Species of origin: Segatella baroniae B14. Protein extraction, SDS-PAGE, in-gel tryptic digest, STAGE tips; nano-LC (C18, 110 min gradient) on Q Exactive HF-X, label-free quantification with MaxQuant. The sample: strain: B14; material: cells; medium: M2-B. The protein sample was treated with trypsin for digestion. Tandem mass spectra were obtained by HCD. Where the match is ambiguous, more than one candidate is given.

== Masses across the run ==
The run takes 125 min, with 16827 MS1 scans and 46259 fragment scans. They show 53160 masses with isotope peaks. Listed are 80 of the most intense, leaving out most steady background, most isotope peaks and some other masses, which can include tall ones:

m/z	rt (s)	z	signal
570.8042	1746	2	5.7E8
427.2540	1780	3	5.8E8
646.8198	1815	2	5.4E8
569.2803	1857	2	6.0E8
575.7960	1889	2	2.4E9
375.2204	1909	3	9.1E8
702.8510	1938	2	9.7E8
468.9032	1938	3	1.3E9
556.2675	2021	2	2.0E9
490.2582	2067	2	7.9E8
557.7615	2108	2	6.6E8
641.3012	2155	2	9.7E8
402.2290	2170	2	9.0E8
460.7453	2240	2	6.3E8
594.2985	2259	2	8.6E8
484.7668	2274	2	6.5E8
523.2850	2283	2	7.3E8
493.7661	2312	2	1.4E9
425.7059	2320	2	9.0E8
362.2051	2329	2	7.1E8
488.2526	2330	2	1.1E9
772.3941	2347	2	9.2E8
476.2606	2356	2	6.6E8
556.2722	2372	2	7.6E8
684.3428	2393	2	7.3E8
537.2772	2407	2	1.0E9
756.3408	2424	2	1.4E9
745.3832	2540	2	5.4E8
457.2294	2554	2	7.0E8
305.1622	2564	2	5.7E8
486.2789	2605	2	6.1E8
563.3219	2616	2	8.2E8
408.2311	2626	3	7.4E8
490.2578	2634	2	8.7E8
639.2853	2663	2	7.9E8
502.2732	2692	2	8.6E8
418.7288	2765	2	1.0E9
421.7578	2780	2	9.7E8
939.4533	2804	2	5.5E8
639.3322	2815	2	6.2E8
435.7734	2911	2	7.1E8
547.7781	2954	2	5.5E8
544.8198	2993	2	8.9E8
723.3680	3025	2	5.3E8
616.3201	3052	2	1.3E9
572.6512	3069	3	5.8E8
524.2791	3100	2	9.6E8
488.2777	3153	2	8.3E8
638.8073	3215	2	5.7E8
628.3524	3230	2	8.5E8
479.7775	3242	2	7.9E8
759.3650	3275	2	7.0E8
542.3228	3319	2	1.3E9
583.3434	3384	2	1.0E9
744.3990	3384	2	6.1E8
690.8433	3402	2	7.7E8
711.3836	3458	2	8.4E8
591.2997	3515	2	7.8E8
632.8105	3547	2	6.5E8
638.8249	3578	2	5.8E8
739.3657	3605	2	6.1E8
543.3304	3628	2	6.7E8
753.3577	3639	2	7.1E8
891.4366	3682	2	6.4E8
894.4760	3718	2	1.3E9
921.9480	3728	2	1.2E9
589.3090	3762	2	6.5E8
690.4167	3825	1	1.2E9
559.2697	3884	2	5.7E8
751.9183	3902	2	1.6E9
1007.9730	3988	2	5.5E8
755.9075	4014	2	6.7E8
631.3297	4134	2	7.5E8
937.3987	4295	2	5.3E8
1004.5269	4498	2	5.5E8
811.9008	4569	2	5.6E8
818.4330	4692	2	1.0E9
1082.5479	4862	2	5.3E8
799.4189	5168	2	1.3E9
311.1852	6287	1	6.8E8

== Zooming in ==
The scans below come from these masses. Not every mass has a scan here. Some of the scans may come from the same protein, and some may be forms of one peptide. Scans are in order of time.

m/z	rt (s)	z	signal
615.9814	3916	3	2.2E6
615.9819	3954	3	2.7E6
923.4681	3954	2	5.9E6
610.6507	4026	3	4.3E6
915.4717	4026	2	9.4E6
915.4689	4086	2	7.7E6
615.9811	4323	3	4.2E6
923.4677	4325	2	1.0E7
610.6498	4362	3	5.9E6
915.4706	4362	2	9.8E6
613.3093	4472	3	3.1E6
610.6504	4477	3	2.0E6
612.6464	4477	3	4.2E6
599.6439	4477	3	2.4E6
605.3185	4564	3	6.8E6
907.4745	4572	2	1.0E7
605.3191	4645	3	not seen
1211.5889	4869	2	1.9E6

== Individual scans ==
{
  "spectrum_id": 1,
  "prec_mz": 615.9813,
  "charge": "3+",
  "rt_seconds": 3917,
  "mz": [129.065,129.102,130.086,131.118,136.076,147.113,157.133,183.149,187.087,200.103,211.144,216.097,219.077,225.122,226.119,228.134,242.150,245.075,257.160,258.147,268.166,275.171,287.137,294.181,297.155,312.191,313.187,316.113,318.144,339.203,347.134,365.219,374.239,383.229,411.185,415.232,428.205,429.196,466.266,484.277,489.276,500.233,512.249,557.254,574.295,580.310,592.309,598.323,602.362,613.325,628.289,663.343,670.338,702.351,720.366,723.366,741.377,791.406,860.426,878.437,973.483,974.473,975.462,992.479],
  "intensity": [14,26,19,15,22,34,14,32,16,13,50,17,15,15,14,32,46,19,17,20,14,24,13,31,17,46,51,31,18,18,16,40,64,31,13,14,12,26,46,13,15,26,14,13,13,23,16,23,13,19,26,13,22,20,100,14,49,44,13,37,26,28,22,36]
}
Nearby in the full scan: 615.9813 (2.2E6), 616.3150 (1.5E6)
ID: IQALDEALNSAGAW[Dioxidation]VQK - fairly confident
Matched peaks: {"y1+": 147.113, "y2+": 275.171, "y3+": 374.239, "y4+": 592.309, "y5+": 663.343, "y6+": 720.366, "y7+": 791.406, "y8+": 878.437, "y9+": 992.479, "b2+": 242.150, "b3+": 313.187, "b6+": 670.338, "b7+": 741.377, "y1-H2O+": 129.102, "y1-NH3+": 130.086, "y2-H2O+": 257.160, "y2-NH3+": 258.147, "y4-H2O+": 574.295, "y8-H2O+": 860.426, "y9-H2O+": 974.473, "b2-NH3+": 225.122, "b7-H2O+": 723.366, "internal AG": 129.065, "internal QA": 200.103, "internal SAG": 216.097, "internal LN": 228.134, "internal DE": 245.075, "internal SAGA": 287.137, "internal DEA": 316.113, "internal W[Dioxidation]V": 318.144, "internal GAW[Dioxidation]": 347.134, "internal ALDE": 429.196}

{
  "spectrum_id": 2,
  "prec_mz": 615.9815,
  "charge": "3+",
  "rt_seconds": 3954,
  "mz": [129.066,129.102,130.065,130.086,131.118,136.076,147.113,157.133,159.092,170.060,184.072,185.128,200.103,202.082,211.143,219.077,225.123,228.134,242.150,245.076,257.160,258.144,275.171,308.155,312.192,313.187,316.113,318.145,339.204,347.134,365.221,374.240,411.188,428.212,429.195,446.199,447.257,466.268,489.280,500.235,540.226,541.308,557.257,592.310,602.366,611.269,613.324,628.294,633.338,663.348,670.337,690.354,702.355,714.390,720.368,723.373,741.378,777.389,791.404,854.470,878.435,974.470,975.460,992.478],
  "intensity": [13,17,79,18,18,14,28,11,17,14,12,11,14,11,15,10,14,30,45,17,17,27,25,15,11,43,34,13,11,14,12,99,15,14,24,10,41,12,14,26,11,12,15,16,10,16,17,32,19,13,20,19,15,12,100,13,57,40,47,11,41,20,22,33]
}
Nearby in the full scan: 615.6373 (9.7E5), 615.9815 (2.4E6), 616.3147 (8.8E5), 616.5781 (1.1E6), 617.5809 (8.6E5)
Same precursor as scan 1. Recurring here: that scan's y2+, y3+, y4+, y5+, y6+, y7+, y8+ and y9+.
ID: IQALDEALNSAGAW[Dioxidation]VQK - fairly confident
Matched peaks: {"y1+": 147.113, "y2+": 275.171, "y3+": 374.240, "y4+": 592.310, "y5+": 663.348, "y6+": 720.368, "y7+": 791.404, "y8+": 878.435, "y9+": 992.478, "b2+": 242.150, "b3+": 313.187, "b6+": 670.337, "b7+": 741.378, "y1-H2O+": 129.102, "y1-NH3+": 130.086, "y2-H2O+": 257.160, "y2-NH3+": 258.144, "y9-H2O+": 974.470, "y9-NH3+": 975.460, "b2-NH3+": 225.123, "b7-H2O+": 723.373, "internal AG": 129.066, "internal AL-CO": 157.133, "internal NS-H2O": 184.072, "internal AL": 185.128, "internal QA": 200.103, "internal NS": 202.082, "internal LN": 228.134, "internal DE": 245.076, "internal DEA": 316.113, "internal W[Dioxidation]V": 318.145, "internal GAW[Dioxidation]": 347.134, "internal QALD": 428.212, "internal ALDE": 429.195, "immonium W": 159.092}

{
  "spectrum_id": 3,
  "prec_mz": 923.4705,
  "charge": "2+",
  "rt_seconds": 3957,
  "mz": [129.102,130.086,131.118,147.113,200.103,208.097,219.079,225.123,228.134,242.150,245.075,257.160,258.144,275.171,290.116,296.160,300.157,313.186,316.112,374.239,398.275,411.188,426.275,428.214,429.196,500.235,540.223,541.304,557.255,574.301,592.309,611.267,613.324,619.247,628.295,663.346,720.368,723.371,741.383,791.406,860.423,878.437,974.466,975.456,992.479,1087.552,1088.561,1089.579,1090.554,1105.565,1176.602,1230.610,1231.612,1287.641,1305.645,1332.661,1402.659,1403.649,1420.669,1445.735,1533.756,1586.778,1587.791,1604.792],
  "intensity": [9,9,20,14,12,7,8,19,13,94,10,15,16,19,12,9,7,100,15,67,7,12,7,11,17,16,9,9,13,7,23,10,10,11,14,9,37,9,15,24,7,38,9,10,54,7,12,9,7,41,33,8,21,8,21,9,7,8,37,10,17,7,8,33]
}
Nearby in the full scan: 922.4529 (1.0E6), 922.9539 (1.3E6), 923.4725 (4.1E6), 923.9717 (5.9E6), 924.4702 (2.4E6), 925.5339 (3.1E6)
The same neutral mass as scan 2, at another charge and at about the same time. Recurring here: scan 2's y2+, y3+, y4+, y5+, y6+, y7+, y8+ and y9+.
ID: IQALDEALNSAGAW[Dioxidation]VQK - fairly confident
Matched peaks: {"y1+": 147.113, "y2+": 275.171, "y3+": 374.239, "y4+": 592.309, "y5+": 663.346, "y6+": 720.368, "y7+": 791.406, "y8+": 878.437, "y9+": 992.479, "y10+": 1105.565, "y11+": 1176.602, "y12+": 1305.645, "y13+": 1420.669, "y14+": 1533.756, "y15+": 1604.792, "b2+": 242.150, "b3+": 313.186, "b4+": 426.275, "b5+": 541.304, "b7+": 741.383, "y1-H2O+": 129.102, "y1-NH3+": 130.086, "y2-H2O+": 257.160, "y2-NH3+": 258.144, "y4-H2O+": 574.301, "y8-H2O+": 860.423, "y9-H2O+": 974.466, "y9-NH3+": 975.456, "y10-H2O+": 1087.552, "y12-H2O+": 1287.641, "y13-H2O+": 1402.659, "y13-NH3+": 1403.649, "y15-H2O+": 1586.778, "b2-NH3+": 225.123, "b3-NH3+": 296.160, "b7-H2O+": 723.371, "a4+": 398.275, "internal QA": 200.103, "internal LN": 228.134, "internal DE": 245.075, "internal AW[Dioxidation]": 290.116, "internal ALD": 300.157, "internal DEA": 316.112, "internal QALD": 428.214, "internal ALDE": 429.196, "y15-H2O+ M+1": 1587.791}

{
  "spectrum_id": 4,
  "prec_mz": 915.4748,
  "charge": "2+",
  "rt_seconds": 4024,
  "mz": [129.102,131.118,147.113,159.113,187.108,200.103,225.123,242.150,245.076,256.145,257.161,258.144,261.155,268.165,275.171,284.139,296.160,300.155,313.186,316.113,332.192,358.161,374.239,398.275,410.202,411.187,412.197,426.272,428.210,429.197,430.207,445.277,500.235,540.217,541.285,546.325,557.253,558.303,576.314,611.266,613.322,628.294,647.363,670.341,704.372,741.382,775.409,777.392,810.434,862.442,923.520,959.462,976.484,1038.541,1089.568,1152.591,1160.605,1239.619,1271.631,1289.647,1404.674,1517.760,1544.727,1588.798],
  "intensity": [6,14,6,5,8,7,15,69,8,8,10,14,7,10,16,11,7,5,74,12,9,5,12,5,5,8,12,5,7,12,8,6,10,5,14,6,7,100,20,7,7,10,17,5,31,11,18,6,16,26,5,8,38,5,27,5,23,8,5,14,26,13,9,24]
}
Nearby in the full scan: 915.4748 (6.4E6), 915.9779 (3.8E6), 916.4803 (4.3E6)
Against scan 1, the neutral mass is about 15.99 Da lighter. Recurring here: that scan's b2+, b3+, b6+, b7+, y1+, y2+ and y3+. Shifted by that mass: that scan's y4+ to 576.314, y6+ to 704.372, y7+ to 775.409, y8+ to 862.442, y9+ to 976.484.
ID: IQALDEALNSAGAW[Oxidation]VQK - fairly confident
Matched peaks: {"y1+": 147.113, "y2+": 275.171, "y3+": 374.239, "y4+": 576.314, "y6+": 704.372, "y7+": 775.409, "y8+": 862.442, "y9+": 976.484, "y10+": 1089.568, "y11+": 1160.605, "y12+": 1289.647, "y13+": 1404.674, "y14+": 1517.760, "y15+": 1588.798, "b2+": 242.150, "b3+": 313.186, "b4+": 426.272, "b6+": 670.341, "b7+": 741.382, "y1-H2O+": 129.102, "y2-H2O+": 257.161, "y2-NH3+": 258.144, "y4-H2O+": 558.303, "y9-NH3+": 959.462, "y12-H2O+": 1271.631, "b2-NH3+": 225.123, "b3-NH3+": 296.160, "a4+": 398.275, "internal QA": 200.103, "internal DE": 245.076, "internal ALD": 300.155, "internal DEA": 316.113, "internal LDE": 358.161, "internal ALDE": 429.197, "internal W[Oxidation]VQ": 430.207}

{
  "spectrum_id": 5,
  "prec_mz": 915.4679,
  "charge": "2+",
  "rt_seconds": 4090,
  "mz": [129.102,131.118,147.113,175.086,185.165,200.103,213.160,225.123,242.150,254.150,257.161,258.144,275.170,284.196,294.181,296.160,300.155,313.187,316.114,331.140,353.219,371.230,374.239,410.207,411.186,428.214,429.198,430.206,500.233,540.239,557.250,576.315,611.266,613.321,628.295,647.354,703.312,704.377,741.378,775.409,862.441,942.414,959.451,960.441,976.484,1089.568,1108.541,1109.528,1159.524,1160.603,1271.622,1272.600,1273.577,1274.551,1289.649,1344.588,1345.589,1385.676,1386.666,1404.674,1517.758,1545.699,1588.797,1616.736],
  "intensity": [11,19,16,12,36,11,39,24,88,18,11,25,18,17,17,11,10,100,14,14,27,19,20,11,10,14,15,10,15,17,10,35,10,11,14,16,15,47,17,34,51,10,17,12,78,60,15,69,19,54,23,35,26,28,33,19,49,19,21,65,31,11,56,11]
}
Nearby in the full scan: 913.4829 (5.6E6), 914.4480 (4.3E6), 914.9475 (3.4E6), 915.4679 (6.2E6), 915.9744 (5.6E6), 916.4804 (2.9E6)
The same precursor as scan 4. Recurring here: that scan's y8+, y9+, y10+, y11+, y12+, y13+, y14+ and y15+.
ID: IQALDEALNSAGAW[Oxidation]VQK - fairly confident
Matched peaks: {"y1+": 147.113, "y2+": 275.170, "y3+": 374.239, "y4+": 576.315, "y5+": 647.354, "y6+": 704.377, "y7+": 775.409, "y8+": 862.441, "y9+": 976.484, "y10+": 1089.568, "y11+": 1160.603, "y12+": 1289.649, "y13+": 1404.674, "y14+": 1517.758, "y15+": 1588.797, "b2+": 242.150, "b3+": 313.187, "b7+": 741.378, "y1-H2O+": 129.102, "y2-H2O+": 257.161, "y2-NH3+": 258.144, "y9-NH3+": 959.451, "y13-H2O+": 1386.666, "b2-NH3+": 225.123, "b3-NH3+": 296.160, "internal QA": 200.103, "internal ALD": 300.155, "internal DEA": 316.114, "internal GAW[Oxidation]": 331.140, "internal QALD": 428.214, "internal ALDE": 429.198, "internal W[Oxidation]VQ": 430.206}

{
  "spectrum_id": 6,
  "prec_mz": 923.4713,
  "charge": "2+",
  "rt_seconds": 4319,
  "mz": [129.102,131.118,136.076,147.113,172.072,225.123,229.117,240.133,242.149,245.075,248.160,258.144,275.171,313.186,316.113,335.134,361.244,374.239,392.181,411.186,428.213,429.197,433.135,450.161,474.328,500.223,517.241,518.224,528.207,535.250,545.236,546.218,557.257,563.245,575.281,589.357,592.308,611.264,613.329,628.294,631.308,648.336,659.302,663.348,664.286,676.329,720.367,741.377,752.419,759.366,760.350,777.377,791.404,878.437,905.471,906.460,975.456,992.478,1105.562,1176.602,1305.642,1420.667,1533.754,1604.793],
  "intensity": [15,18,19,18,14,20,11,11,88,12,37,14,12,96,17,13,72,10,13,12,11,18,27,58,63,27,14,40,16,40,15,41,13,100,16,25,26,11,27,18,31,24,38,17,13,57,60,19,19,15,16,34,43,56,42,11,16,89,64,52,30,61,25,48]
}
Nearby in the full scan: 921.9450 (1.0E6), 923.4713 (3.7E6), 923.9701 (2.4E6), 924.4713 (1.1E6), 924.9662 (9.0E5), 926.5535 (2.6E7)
The same precursor as scan 3, but 6 min later. Shared peaks include that scan's y8+, y9+, y10+, y11+, y12+, y13+, y14+ and y15+.
ID: IQALDEALNSAGAW[Dioxidation]VQK - fairly confident
Matched peaks: {"y1+": 147.113, "y2+": 275.171, "y3+": 374.239, "y4+": 592.308, "y5+": 663.348, "y6+": 720.367, "y7+": 791.404, "y8+": 878.437, "y9+": 992.478, "y10+": 1105.562, "y11+": 1176.602, "y12+": 1305.642, "y13+": 1420.667, "y14+": 1533.754, "y15+": 1604.793, "b2+": 242.149, "b3+": 313.186, "b7+": 741.377, "y1-H2O+": 129.102, "y2-NH3+": 258.144, "y4-NH3+": 575.281, "y9-NH3+": 975.456, "b2-NH3+": 225.123, "internal LD": 229.117, "internal DE": 245.075, "internal DEA": 316.113, "internal QALD": 428.213, "internal ALDE": 429.197, "internal AW[Dioxidation]VQ": 517.241}

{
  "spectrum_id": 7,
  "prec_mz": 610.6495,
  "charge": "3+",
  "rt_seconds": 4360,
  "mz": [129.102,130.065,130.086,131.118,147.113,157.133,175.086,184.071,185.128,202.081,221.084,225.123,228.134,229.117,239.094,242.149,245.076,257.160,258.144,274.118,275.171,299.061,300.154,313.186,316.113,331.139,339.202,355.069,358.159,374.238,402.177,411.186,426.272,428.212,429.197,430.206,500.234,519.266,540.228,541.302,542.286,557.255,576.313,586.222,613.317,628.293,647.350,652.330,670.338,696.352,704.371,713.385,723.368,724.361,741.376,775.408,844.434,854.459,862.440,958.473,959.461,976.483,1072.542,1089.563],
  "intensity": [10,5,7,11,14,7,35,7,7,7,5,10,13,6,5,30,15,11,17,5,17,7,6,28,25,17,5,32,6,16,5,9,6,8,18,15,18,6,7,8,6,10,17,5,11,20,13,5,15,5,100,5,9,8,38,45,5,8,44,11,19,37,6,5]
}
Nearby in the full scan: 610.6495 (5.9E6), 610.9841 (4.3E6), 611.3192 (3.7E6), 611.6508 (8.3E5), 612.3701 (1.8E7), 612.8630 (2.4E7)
The same neutral mass as scan 5, at another charge, but 5 min later. Shared peaks include that scan's y3+, y4+, y5+, y6+, y7+, y8+, y9+ and y10+.
ID: IQALDEALNSAGAW[Oxidation]VQK - fairly confident
Matched peaks: {"y1+": 147.113, "y2+": 275.171, "y3+": 374.238, "y4+": 576.313, "y5+": 647.350, "y6+": 704.371, "y7+": 775.408, "y8+": 862.440, "y9+": 976.483, "y10+": 1089.563, "b2+": 242.149, "b3+": 313.186, "b4+": 426.272, "b5+": 541.302, "b6+": 670.338, "b7+": 741.376, "b8+": 854.459, "y1-H2O+": 129.102, "y1-NH3+": 130.086, "y2-H2O+": 257.160, "y2-NH3+": 258.144, "y8-H2O+": 844.434, "y9-H2O+": 958.473, "y9-NH3+": 959.461, "y10-NH3+": 1072.542, "b2-NH3+": 225.123, "b6-H2O+": 652.330, "b7-H2O+": 723.368, "a7+": 713.385, "internal AL-CO": 157.133, "internal NS-H2O": 184.071, "internal AL": 185.128, "internal NS": 202.081, "internal LN": 228.134, "internal LD": 229.117, "internal DE": 245.076, "internal AW[Oxidation]": 274.118, "internal ALD": 300.154, "internal DEA": 316.113, "internal GAW[Oxidation]": 331.139, "internal LDE": 358.159, "internal AGAW[Oxidation]": 402.177, "internal QALD": 428.212, "internal ALDE": 429.197, "internal W[Oxidation]VQ": 430.206}

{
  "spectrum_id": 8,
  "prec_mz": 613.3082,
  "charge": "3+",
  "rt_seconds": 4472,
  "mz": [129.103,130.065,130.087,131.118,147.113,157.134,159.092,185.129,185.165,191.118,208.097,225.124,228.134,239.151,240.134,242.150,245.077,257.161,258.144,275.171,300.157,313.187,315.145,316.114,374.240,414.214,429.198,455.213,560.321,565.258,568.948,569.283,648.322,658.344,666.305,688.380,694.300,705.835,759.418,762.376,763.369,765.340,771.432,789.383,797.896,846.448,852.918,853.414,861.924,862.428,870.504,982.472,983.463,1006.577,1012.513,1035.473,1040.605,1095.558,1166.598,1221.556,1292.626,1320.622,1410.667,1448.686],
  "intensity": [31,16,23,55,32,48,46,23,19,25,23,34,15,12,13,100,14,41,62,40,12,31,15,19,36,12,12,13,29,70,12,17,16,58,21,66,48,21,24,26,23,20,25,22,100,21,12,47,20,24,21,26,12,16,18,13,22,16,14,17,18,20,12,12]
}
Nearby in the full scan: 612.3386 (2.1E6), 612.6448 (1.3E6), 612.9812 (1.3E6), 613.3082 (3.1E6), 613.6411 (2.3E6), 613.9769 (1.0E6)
Against scan 4, the neutral mass is about 7.97 Da heavier. The peaks in common include scan 4's b2+, b3+, y1+, y2+ and y3+.
ID: IQALDEALNSAGAWVQK with an aluminium ion in place of three protons (+23.958 Da) (unlocalised) - fairly confident
Matched peaks: {"y1+": 147.113, "y2+": 275.171, "y3+": 374.240, "y4+": 560.321, "y6+": 688.380, "y7+": 759.418, "y8+": 846.448, "y14++": 763.369, "b2+": 242.150, "b3+": 313.187, "b5+": 565.258, "b6+": 694.300, "b7+": 765.340, "y1-H2O+": 129.103, "y1-NH3+": 130.087, "y2-H2O+": 257.161, "y2-NH3+": 258.144, "b2-NH3+": 225.124, "a6+": 666.305, "internal GAW": 315.145, "internal WVQ": 414.214, "immonium W": 159.092}

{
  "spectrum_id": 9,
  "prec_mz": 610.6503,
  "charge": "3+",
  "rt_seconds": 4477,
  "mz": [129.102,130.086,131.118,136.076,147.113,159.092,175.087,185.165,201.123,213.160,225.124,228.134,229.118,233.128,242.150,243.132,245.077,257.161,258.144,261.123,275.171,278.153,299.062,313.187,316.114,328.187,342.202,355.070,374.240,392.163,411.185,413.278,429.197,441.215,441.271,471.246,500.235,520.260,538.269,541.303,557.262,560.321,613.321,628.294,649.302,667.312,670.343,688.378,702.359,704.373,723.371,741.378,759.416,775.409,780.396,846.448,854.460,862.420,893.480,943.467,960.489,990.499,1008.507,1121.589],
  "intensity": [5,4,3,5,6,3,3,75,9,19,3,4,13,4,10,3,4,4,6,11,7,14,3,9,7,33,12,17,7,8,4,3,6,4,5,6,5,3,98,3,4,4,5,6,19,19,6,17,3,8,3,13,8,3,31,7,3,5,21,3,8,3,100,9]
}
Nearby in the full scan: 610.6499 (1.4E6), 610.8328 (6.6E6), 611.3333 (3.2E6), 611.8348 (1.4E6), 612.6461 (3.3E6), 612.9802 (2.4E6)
ID: unassigned

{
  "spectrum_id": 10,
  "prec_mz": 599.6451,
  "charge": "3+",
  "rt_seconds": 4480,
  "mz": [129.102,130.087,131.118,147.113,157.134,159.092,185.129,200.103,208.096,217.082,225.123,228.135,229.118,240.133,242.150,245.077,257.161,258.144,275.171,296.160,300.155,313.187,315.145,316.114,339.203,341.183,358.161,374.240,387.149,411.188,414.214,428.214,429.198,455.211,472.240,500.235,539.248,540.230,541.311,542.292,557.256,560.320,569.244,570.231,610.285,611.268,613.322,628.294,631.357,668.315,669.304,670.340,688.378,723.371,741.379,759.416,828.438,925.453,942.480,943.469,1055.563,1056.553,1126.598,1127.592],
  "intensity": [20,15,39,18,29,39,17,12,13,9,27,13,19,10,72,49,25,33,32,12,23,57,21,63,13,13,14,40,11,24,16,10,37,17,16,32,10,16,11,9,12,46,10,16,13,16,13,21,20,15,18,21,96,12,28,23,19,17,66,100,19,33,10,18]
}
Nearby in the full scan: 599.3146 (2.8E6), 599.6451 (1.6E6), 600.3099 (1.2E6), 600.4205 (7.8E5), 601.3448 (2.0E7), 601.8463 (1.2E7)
Compared with scan 5, this peptide measures about 33.01 Da lighter. Shared peaks include that scan's b2+, b3+, b7+, y1+, y2+ and y3+. Moved by the same mass: that scan's y9+ to 943.469, y10+ to 1056.553, y11+ to 1127.592.
ID: IQALDEALN[Ammonia-loss]SAGAWVQK - leaning
Matched peaks: {"y1+": 147.113, "y2+": 275.171, "y3+": 374.240, "y4+": 560.320, "y5+": 631.357, "y6+": 688.378, "y7+": 759.416, "y9+": 943.469, "y9++": 472.240, "y10+": 1056.553, "y11+": 1127.592, "b2+": 242.150, "b3+": 313.187, "b6+": 670.340, "b7+": 741.379, "y1-H2O+": 129.102, "y1-NH3+": 130.087, "y2-H2O+": 257.161, "y2-NH3+": 258.144, "y8-H2O+": 828.438, "y9-H2O+": 925.453, "b2-NH3+": 225.123, "b3-NH3+": 296.160, "b7-H2O+": 723.371, "internal AL-CO": 157.134, "internal AL": 185.129, "internal QA": 200.103, "internal DE-CO": 217.082, "internal VQ": 228.135, "internal LD": 229.118, "internal DE": 245.077, "internal ALD": 300.155, "internal GAW": 315.145, "internal DEA": 316.114, "internal LDE": 358.161, "internal EALN[Ammonia-loss]": 411.188, "internal WVQ": 414.214, "internal QALD": 428.214, "internal ALDE": 429.198, "immonium W": 159.092}

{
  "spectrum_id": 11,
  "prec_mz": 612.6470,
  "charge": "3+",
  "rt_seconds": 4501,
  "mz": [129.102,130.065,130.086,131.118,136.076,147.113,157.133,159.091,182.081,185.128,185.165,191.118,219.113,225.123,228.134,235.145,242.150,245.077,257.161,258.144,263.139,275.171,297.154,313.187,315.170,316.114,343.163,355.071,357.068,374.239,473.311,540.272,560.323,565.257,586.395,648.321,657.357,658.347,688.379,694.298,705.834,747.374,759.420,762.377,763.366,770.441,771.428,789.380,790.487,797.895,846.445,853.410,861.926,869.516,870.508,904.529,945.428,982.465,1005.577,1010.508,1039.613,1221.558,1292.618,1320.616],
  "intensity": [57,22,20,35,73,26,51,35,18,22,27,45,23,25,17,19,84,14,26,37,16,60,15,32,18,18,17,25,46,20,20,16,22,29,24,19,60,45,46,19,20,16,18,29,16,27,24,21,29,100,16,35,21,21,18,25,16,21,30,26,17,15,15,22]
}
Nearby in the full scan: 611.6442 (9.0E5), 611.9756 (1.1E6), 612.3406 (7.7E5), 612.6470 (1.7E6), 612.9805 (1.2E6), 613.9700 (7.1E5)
Against scan 8, this peptide measures about 1.98 Da lighter. Shared peaks include that scan's b3+, y1+, y2+, y3+, y4+, y6+, y7+ and y8+. Shifted by that mass, divided by the ion's charge: scan 8's b7+ to 763.366, y14++ to 762.377.
ID: IQALDEALNSAGAWVQK, carrying a sodium ion in place of a proton (+21.982 Da) at an undetermined site - fairly confident
Matched peaks: {"y1+": 147.113, "y2+": 275.171, "y3+": 374.239, "y4+": 560.323, "y6+": 688.379, "y7+": 759.420, "y8+": 846.445, "y12++": 648.321, "y13++": 705.834, "y14++": 762.377, "y15++": 797.895, "y16++": 861.926, "b2+": 242.150, "b3+": 313.187, "b7+": 763.366, "y1-H2O+": 129.102, "y1-NH3+": 130.086, "y2-H2O+": 257.161, "y2-NH3+": 258.144, "y15-NH3++": 789.380, "y16-NH3++": 853.410, "b2-NH3+": 225.123, "immonium W": 159.091}

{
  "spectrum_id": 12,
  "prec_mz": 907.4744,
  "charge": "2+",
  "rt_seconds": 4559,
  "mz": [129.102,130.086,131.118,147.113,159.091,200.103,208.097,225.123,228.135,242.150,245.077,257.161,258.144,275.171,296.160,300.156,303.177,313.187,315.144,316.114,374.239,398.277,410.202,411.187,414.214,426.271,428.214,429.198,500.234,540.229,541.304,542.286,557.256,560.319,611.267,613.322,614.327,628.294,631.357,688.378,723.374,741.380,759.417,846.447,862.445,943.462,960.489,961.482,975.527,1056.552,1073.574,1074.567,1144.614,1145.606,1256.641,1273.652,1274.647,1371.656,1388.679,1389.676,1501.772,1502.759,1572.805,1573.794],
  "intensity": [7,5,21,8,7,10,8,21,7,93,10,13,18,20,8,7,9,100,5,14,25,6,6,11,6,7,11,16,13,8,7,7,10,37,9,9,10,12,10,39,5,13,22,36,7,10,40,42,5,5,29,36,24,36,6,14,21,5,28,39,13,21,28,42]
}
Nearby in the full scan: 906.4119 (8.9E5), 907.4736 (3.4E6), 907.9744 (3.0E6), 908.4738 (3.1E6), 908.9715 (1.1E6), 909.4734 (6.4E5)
Relative to scan 5, the neutral mass is about 15.99 Da lighter. The peaks in common include that scan's b2+, b3+, b7+, y1+, y2+ and y3+. Moved by the same mass: that scan's y4+ to 560.319, y5+ to 631.357, y6+ to 688.378, y7+ to 759.417, y8+ to 846.447.
ID: IQALDEALNSAGAWVQK - confident
Matched peaks: {"y1+": 147.113, "y2+": 275.171, "y3+": 374.239, "y4+": 560.319, "y5+": 631.357, "y6+": 688.378, "y7+": 759.417, "y8+": 846.447, "y9+": 960.489, "y10+": 1073.574, "y11+": 1144.614, "y12+": 1273.652, "y13+": 1388.679, "y14+": 1501.772, "y15+": 1572.805, "b2+": 242.150, "b3+": 313.187, "b4+": 426.271, "b7+": 741.380, "y1-H2O+": 129.102, "y1-NH3+": 130.086, "y2-H2O+": 257.161, "y2-NH3+": 258.144, "y5-NH3+": 614.327, "y9-NH3+": 943.462, "y10-NH3+": 1056.552, "y13-NH3+": 1371.656, "b2-NH3+": 225.123, "b3-NH3+": 296.160, "b7-H2O+": 723.374, "a4+": 398.277, "internal QA": 200.103, "internal LN": 228.135, "internal DE": 245.077, "internal ALD": 300.156, "internal GAW": 315.144, "internal DEA": 316.114, "internal WVQ": 414.214, "internal QALD": 428.214, "internal ALDE": 429.198, "immonium W": 159.091, "y12+ M+1": 1274.647, "y13+ M+1": 1389.676}

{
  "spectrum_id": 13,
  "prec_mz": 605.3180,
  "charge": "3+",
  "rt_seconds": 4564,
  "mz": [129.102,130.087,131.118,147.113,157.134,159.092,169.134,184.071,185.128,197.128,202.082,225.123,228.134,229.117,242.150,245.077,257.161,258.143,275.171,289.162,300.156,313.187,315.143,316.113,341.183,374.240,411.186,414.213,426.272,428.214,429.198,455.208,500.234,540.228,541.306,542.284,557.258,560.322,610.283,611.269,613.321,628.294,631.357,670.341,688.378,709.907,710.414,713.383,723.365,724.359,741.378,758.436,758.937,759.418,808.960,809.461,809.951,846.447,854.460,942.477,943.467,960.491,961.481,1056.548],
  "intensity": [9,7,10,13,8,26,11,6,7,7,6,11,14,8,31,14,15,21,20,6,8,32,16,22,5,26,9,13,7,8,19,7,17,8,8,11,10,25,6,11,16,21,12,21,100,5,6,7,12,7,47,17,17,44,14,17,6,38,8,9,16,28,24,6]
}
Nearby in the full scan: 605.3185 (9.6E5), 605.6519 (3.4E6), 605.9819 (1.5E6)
Same neutral mass as scan 12, in a different charge state and at about the same time. The peaks in common include scan 12's y2+, y3+, y4+, y5+, y6+, y7+, y8+ and y9+.
ID: IQALDEALNSAGAWVQK - confident
Matched peaks: {"y1+": 147.113, "y2+": 275.171, "y3+": 374.240, "y4+": 560.322, "y5+": 631.357, "y6+": 688.378, "y7+": 759.418, "y8+": 846.447, "y9+": 960.491, "b2+": 242.150, "b3+": 313.187, "b4+": 426.272, "b6+": 670.341, "b7+": 741.378, "b8+": 854.460, "y1-H2O+": 129.102, "y1-NH3+": 130.087, "y2-H2O+": 257.161, "y2-NH3+": 258.143, "y9-H2O+": 942.477, "y9-NH3+": 943.467, "y10-NH3+": 1056.548, "b2-NH3+": 225.123, "b7-H2O+": 723.365, "a7+": 713.383, "internal AL-CO": 157.134, "internal NS-H2O": 184.071, "internal AL": 185.128, "internal NS": 202.082, "internal LN": 228.134, "internal LD": 229.117, "internal DE": 245.077, "internal ALD": 300.156, "internal GAW": 315.143, "internal DEA": 316.113, "internal WVQ": 414.213, "internal QALD": 428.214, "internal ALDE": 429.198, "immonium W": 159.092}

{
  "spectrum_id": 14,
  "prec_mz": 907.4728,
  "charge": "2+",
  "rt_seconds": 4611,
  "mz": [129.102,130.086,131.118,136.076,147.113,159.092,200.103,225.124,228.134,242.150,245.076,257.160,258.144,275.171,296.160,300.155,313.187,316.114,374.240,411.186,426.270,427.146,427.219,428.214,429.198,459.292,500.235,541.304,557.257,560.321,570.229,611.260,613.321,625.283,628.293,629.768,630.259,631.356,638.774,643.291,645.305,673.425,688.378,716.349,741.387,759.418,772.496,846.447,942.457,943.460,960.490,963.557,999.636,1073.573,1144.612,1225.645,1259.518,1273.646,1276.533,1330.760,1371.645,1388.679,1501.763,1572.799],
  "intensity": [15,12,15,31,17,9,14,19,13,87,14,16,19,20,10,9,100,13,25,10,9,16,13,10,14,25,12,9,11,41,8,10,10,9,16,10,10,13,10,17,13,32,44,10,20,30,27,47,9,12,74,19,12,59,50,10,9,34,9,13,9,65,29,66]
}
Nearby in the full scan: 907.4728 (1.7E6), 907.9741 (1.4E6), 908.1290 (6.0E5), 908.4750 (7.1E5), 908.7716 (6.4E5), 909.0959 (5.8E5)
The same neutral mass as scan 13, in a different charge state. Recurring here: scan 13's y2+, y3+, y4+, y5+, y6+, y7+, y8+ and y9+.
ID: IQALDEALNSAGAWVQK - confident
Matched peaks: {"y1+": 147.113, "y2+": 275.171, "y3+": 374.240, "y4+": 560.321, "y5+": 631.356, "y6+": 688.378, "y7+": 759.418, "y8+": 846.447, "y9+": 960.490, "y10+": 1073.573, "y11+": 1144.612, "y12+": 1273.646, "y13+": 1388.679, "y14+": 1501.763, "y15+": 1572.799, "b2+": 242.150, "b3+": 313.187, "b4+": 426.270, "b5+": 541.304, "y1-H2O+": 129.102, "y1-NH3+": 130.086, "y2-H2O+": 257.160, "y2-NH3+": 258.144, "y9-NH3+": 943.460, "y13-NH3+": 1371.645, "b2-NH3+": 225.124, "b3-NH3+": 296.160, "internal QA": 200.103, "internal LN": 228.134, "internal DE": 245.076, "internal ALD": 300.155, "internal DEA": 316.114, "internal QALD": 428.214, "internal ALDE": 429.198, "immonium W": 159.092}

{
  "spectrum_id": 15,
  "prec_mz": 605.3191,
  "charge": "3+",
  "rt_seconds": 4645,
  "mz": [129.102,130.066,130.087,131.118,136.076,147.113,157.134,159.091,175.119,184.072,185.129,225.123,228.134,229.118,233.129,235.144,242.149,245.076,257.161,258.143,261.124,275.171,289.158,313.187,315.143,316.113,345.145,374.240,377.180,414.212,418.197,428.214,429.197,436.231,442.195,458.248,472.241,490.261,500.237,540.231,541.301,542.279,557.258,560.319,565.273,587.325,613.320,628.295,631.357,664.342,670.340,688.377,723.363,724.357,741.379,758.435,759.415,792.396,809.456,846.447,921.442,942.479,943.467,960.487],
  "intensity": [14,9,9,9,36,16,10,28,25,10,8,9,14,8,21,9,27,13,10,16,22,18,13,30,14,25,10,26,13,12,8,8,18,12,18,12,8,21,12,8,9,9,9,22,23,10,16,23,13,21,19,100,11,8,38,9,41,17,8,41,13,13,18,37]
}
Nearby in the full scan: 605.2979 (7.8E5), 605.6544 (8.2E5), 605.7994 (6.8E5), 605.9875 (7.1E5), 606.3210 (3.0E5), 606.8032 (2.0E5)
The same neutral mass as scan 12, in a different charge state. Shared peaks include scan 12's y2+, y3+, y4+, y5+, y6+, y7+, y8+ and y9+.
ID: IQALDEALNSAGAWVQK - confident
Matched peaks: {"y1+": 147.113, "y2+": 275.171, "y3+": 374.240, "y4+": 560.319, "y5+": 631.357, "y6+": 688.377, "y7+": 759.415, "y8+": 846.447, "y9+": 960.487, "b2+": 242.149, "b3+": 313.187, "b5+": 541.301, "b6+": 670.340, "b7+": 741.379, "y1-H2O+": 129.102, "y1-NH3+": 130.087, "y2-H2O+": 257.161, "y2-NH3+": 258.143, "y9-H2O+": 942.479, "y9-NH3+": 943.467, "b2-NH3+": 225.123, "b7-H2O+": 723.363, "b7-NH3+": 724.357, "internal AL-CO": 157.134, "internal AL": 185.129, "internal LN": 228.134, "internal LD": 229.118, "internal DE": 245.076, "internal GAW": 315.143, "internal DEA": 316.113, "internal WVQ": 414.212, "internal QALD": 428.214, "internal ALDE": 429.197, "immonium W": 159.091}

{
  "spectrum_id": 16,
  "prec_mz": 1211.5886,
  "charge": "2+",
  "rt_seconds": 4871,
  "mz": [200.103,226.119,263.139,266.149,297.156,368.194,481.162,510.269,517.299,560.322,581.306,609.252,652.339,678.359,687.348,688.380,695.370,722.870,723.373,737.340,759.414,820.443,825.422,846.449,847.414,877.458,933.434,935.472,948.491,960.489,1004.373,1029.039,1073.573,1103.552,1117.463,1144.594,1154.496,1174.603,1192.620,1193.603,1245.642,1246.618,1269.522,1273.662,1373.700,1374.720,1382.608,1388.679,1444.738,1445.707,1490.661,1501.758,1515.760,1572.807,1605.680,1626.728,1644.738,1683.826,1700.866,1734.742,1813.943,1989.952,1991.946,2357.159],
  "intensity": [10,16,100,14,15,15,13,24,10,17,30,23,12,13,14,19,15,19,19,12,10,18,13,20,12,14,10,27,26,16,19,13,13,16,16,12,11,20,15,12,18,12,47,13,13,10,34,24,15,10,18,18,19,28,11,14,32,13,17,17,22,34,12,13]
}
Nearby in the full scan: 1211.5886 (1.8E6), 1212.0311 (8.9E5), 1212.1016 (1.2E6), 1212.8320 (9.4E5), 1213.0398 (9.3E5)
Compared with scan 15, this peptide measures about 608.23 Da heavier. Recurring here: scan 15's y4+, y6+, y7+, y8+ and y9+.
ID: TC[Trioxidation]IDKIQALDEALNSAGAWVQK - leaning
Matched peaks: {"y4+": 560.322, "y6+": 688.380, "y7+": 759.414, "y8+": 846.449, "y9+": 960.489, "y10+": 1073.573, "y12+": 1273.662, "y13+": 1388.679, "y14+": 1501.758, "y15+": 1572.807, "y16+": 1700.866, "y17+": 1813.943, "y19++": 1029.039, "b4+": 481.162, "b5+": 609.252, "y16-NH3+": 1683.826, "internal AGA": 200.103}

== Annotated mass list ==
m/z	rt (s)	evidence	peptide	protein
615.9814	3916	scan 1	IQALDEALNSAGAW[Dioxidation]VQK	Putative lipoprotein (D8DZR1)
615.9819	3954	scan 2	IQALDEALNSAGAW[Dioxidation]VQK	Putative lipoprotein (D8DZR1)
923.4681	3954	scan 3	IQALDEALNSAGAW[Dioxidation]VQK	Putative lipoprotein (D8DZR1)
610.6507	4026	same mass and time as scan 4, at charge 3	IQALDEALNSAGAW[Oxidation]VQK	Putative lipoprotein (D8DZR1)
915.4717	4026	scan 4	IQALDEALNSAGAW[Oxidation]VQK	Putative lipoprotein (D8DZR1)
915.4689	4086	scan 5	IQALDEALNSAGAW[Oxidation]VQK	Putative lipoprotein (D8DZR1)
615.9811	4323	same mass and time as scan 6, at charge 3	IQALDEALNSAGAW[Dioxidation]VQK	Putative lipoprotein (D8DZR1)
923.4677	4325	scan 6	IQALDEALNSAGAW[Dioxidation]VQK	Putative lipoprotein (D8DZR1)
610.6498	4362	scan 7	IQALDEALNSAGAW[Oxidation]VQK	Putative lipoprotein (D8DZR1)
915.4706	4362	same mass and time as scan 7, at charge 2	IQALDEALNSAGAW[Oxidation]VQK	Putative lipoprotein (D8DZR1)
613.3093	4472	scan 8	IQALDEALNSAGAWVQK + an aluminium ion in place of three protons (+23.958 Da) (site open)	Putative lipoprotein (D8DZR1)
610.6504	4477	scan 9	unlabelled	-
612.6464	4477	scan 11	IQALDEALNSAGAWVQK with a sodium ion in place of a proton (+21.982 Da) (unlocalised)	Putative lipoprotein (D8DZR1)
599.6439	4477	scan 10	IQALDEALN[Ammonia-loss]SAGAWVQK (uncertain)	Putative lipoprotein (D8DZR1), if the peptide is right
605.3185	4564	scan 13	IQALDEALNSAGAWVQK	Putative lipoprotein (D8DZR1)
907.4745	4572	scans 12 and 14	IQALDEALNSAGAWVQK	Putative lipoprotein (D8DZR1)
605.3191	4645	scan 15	IQALDEALNSAGAWVQK	Putative lipoprotein (D8DZR1)
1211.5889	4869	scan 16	TC[Trioxidation]IDKIQALDEALNSAGAWVQK (uncertain)	Putative lipoprotein (D8DZR1), if the peptide is right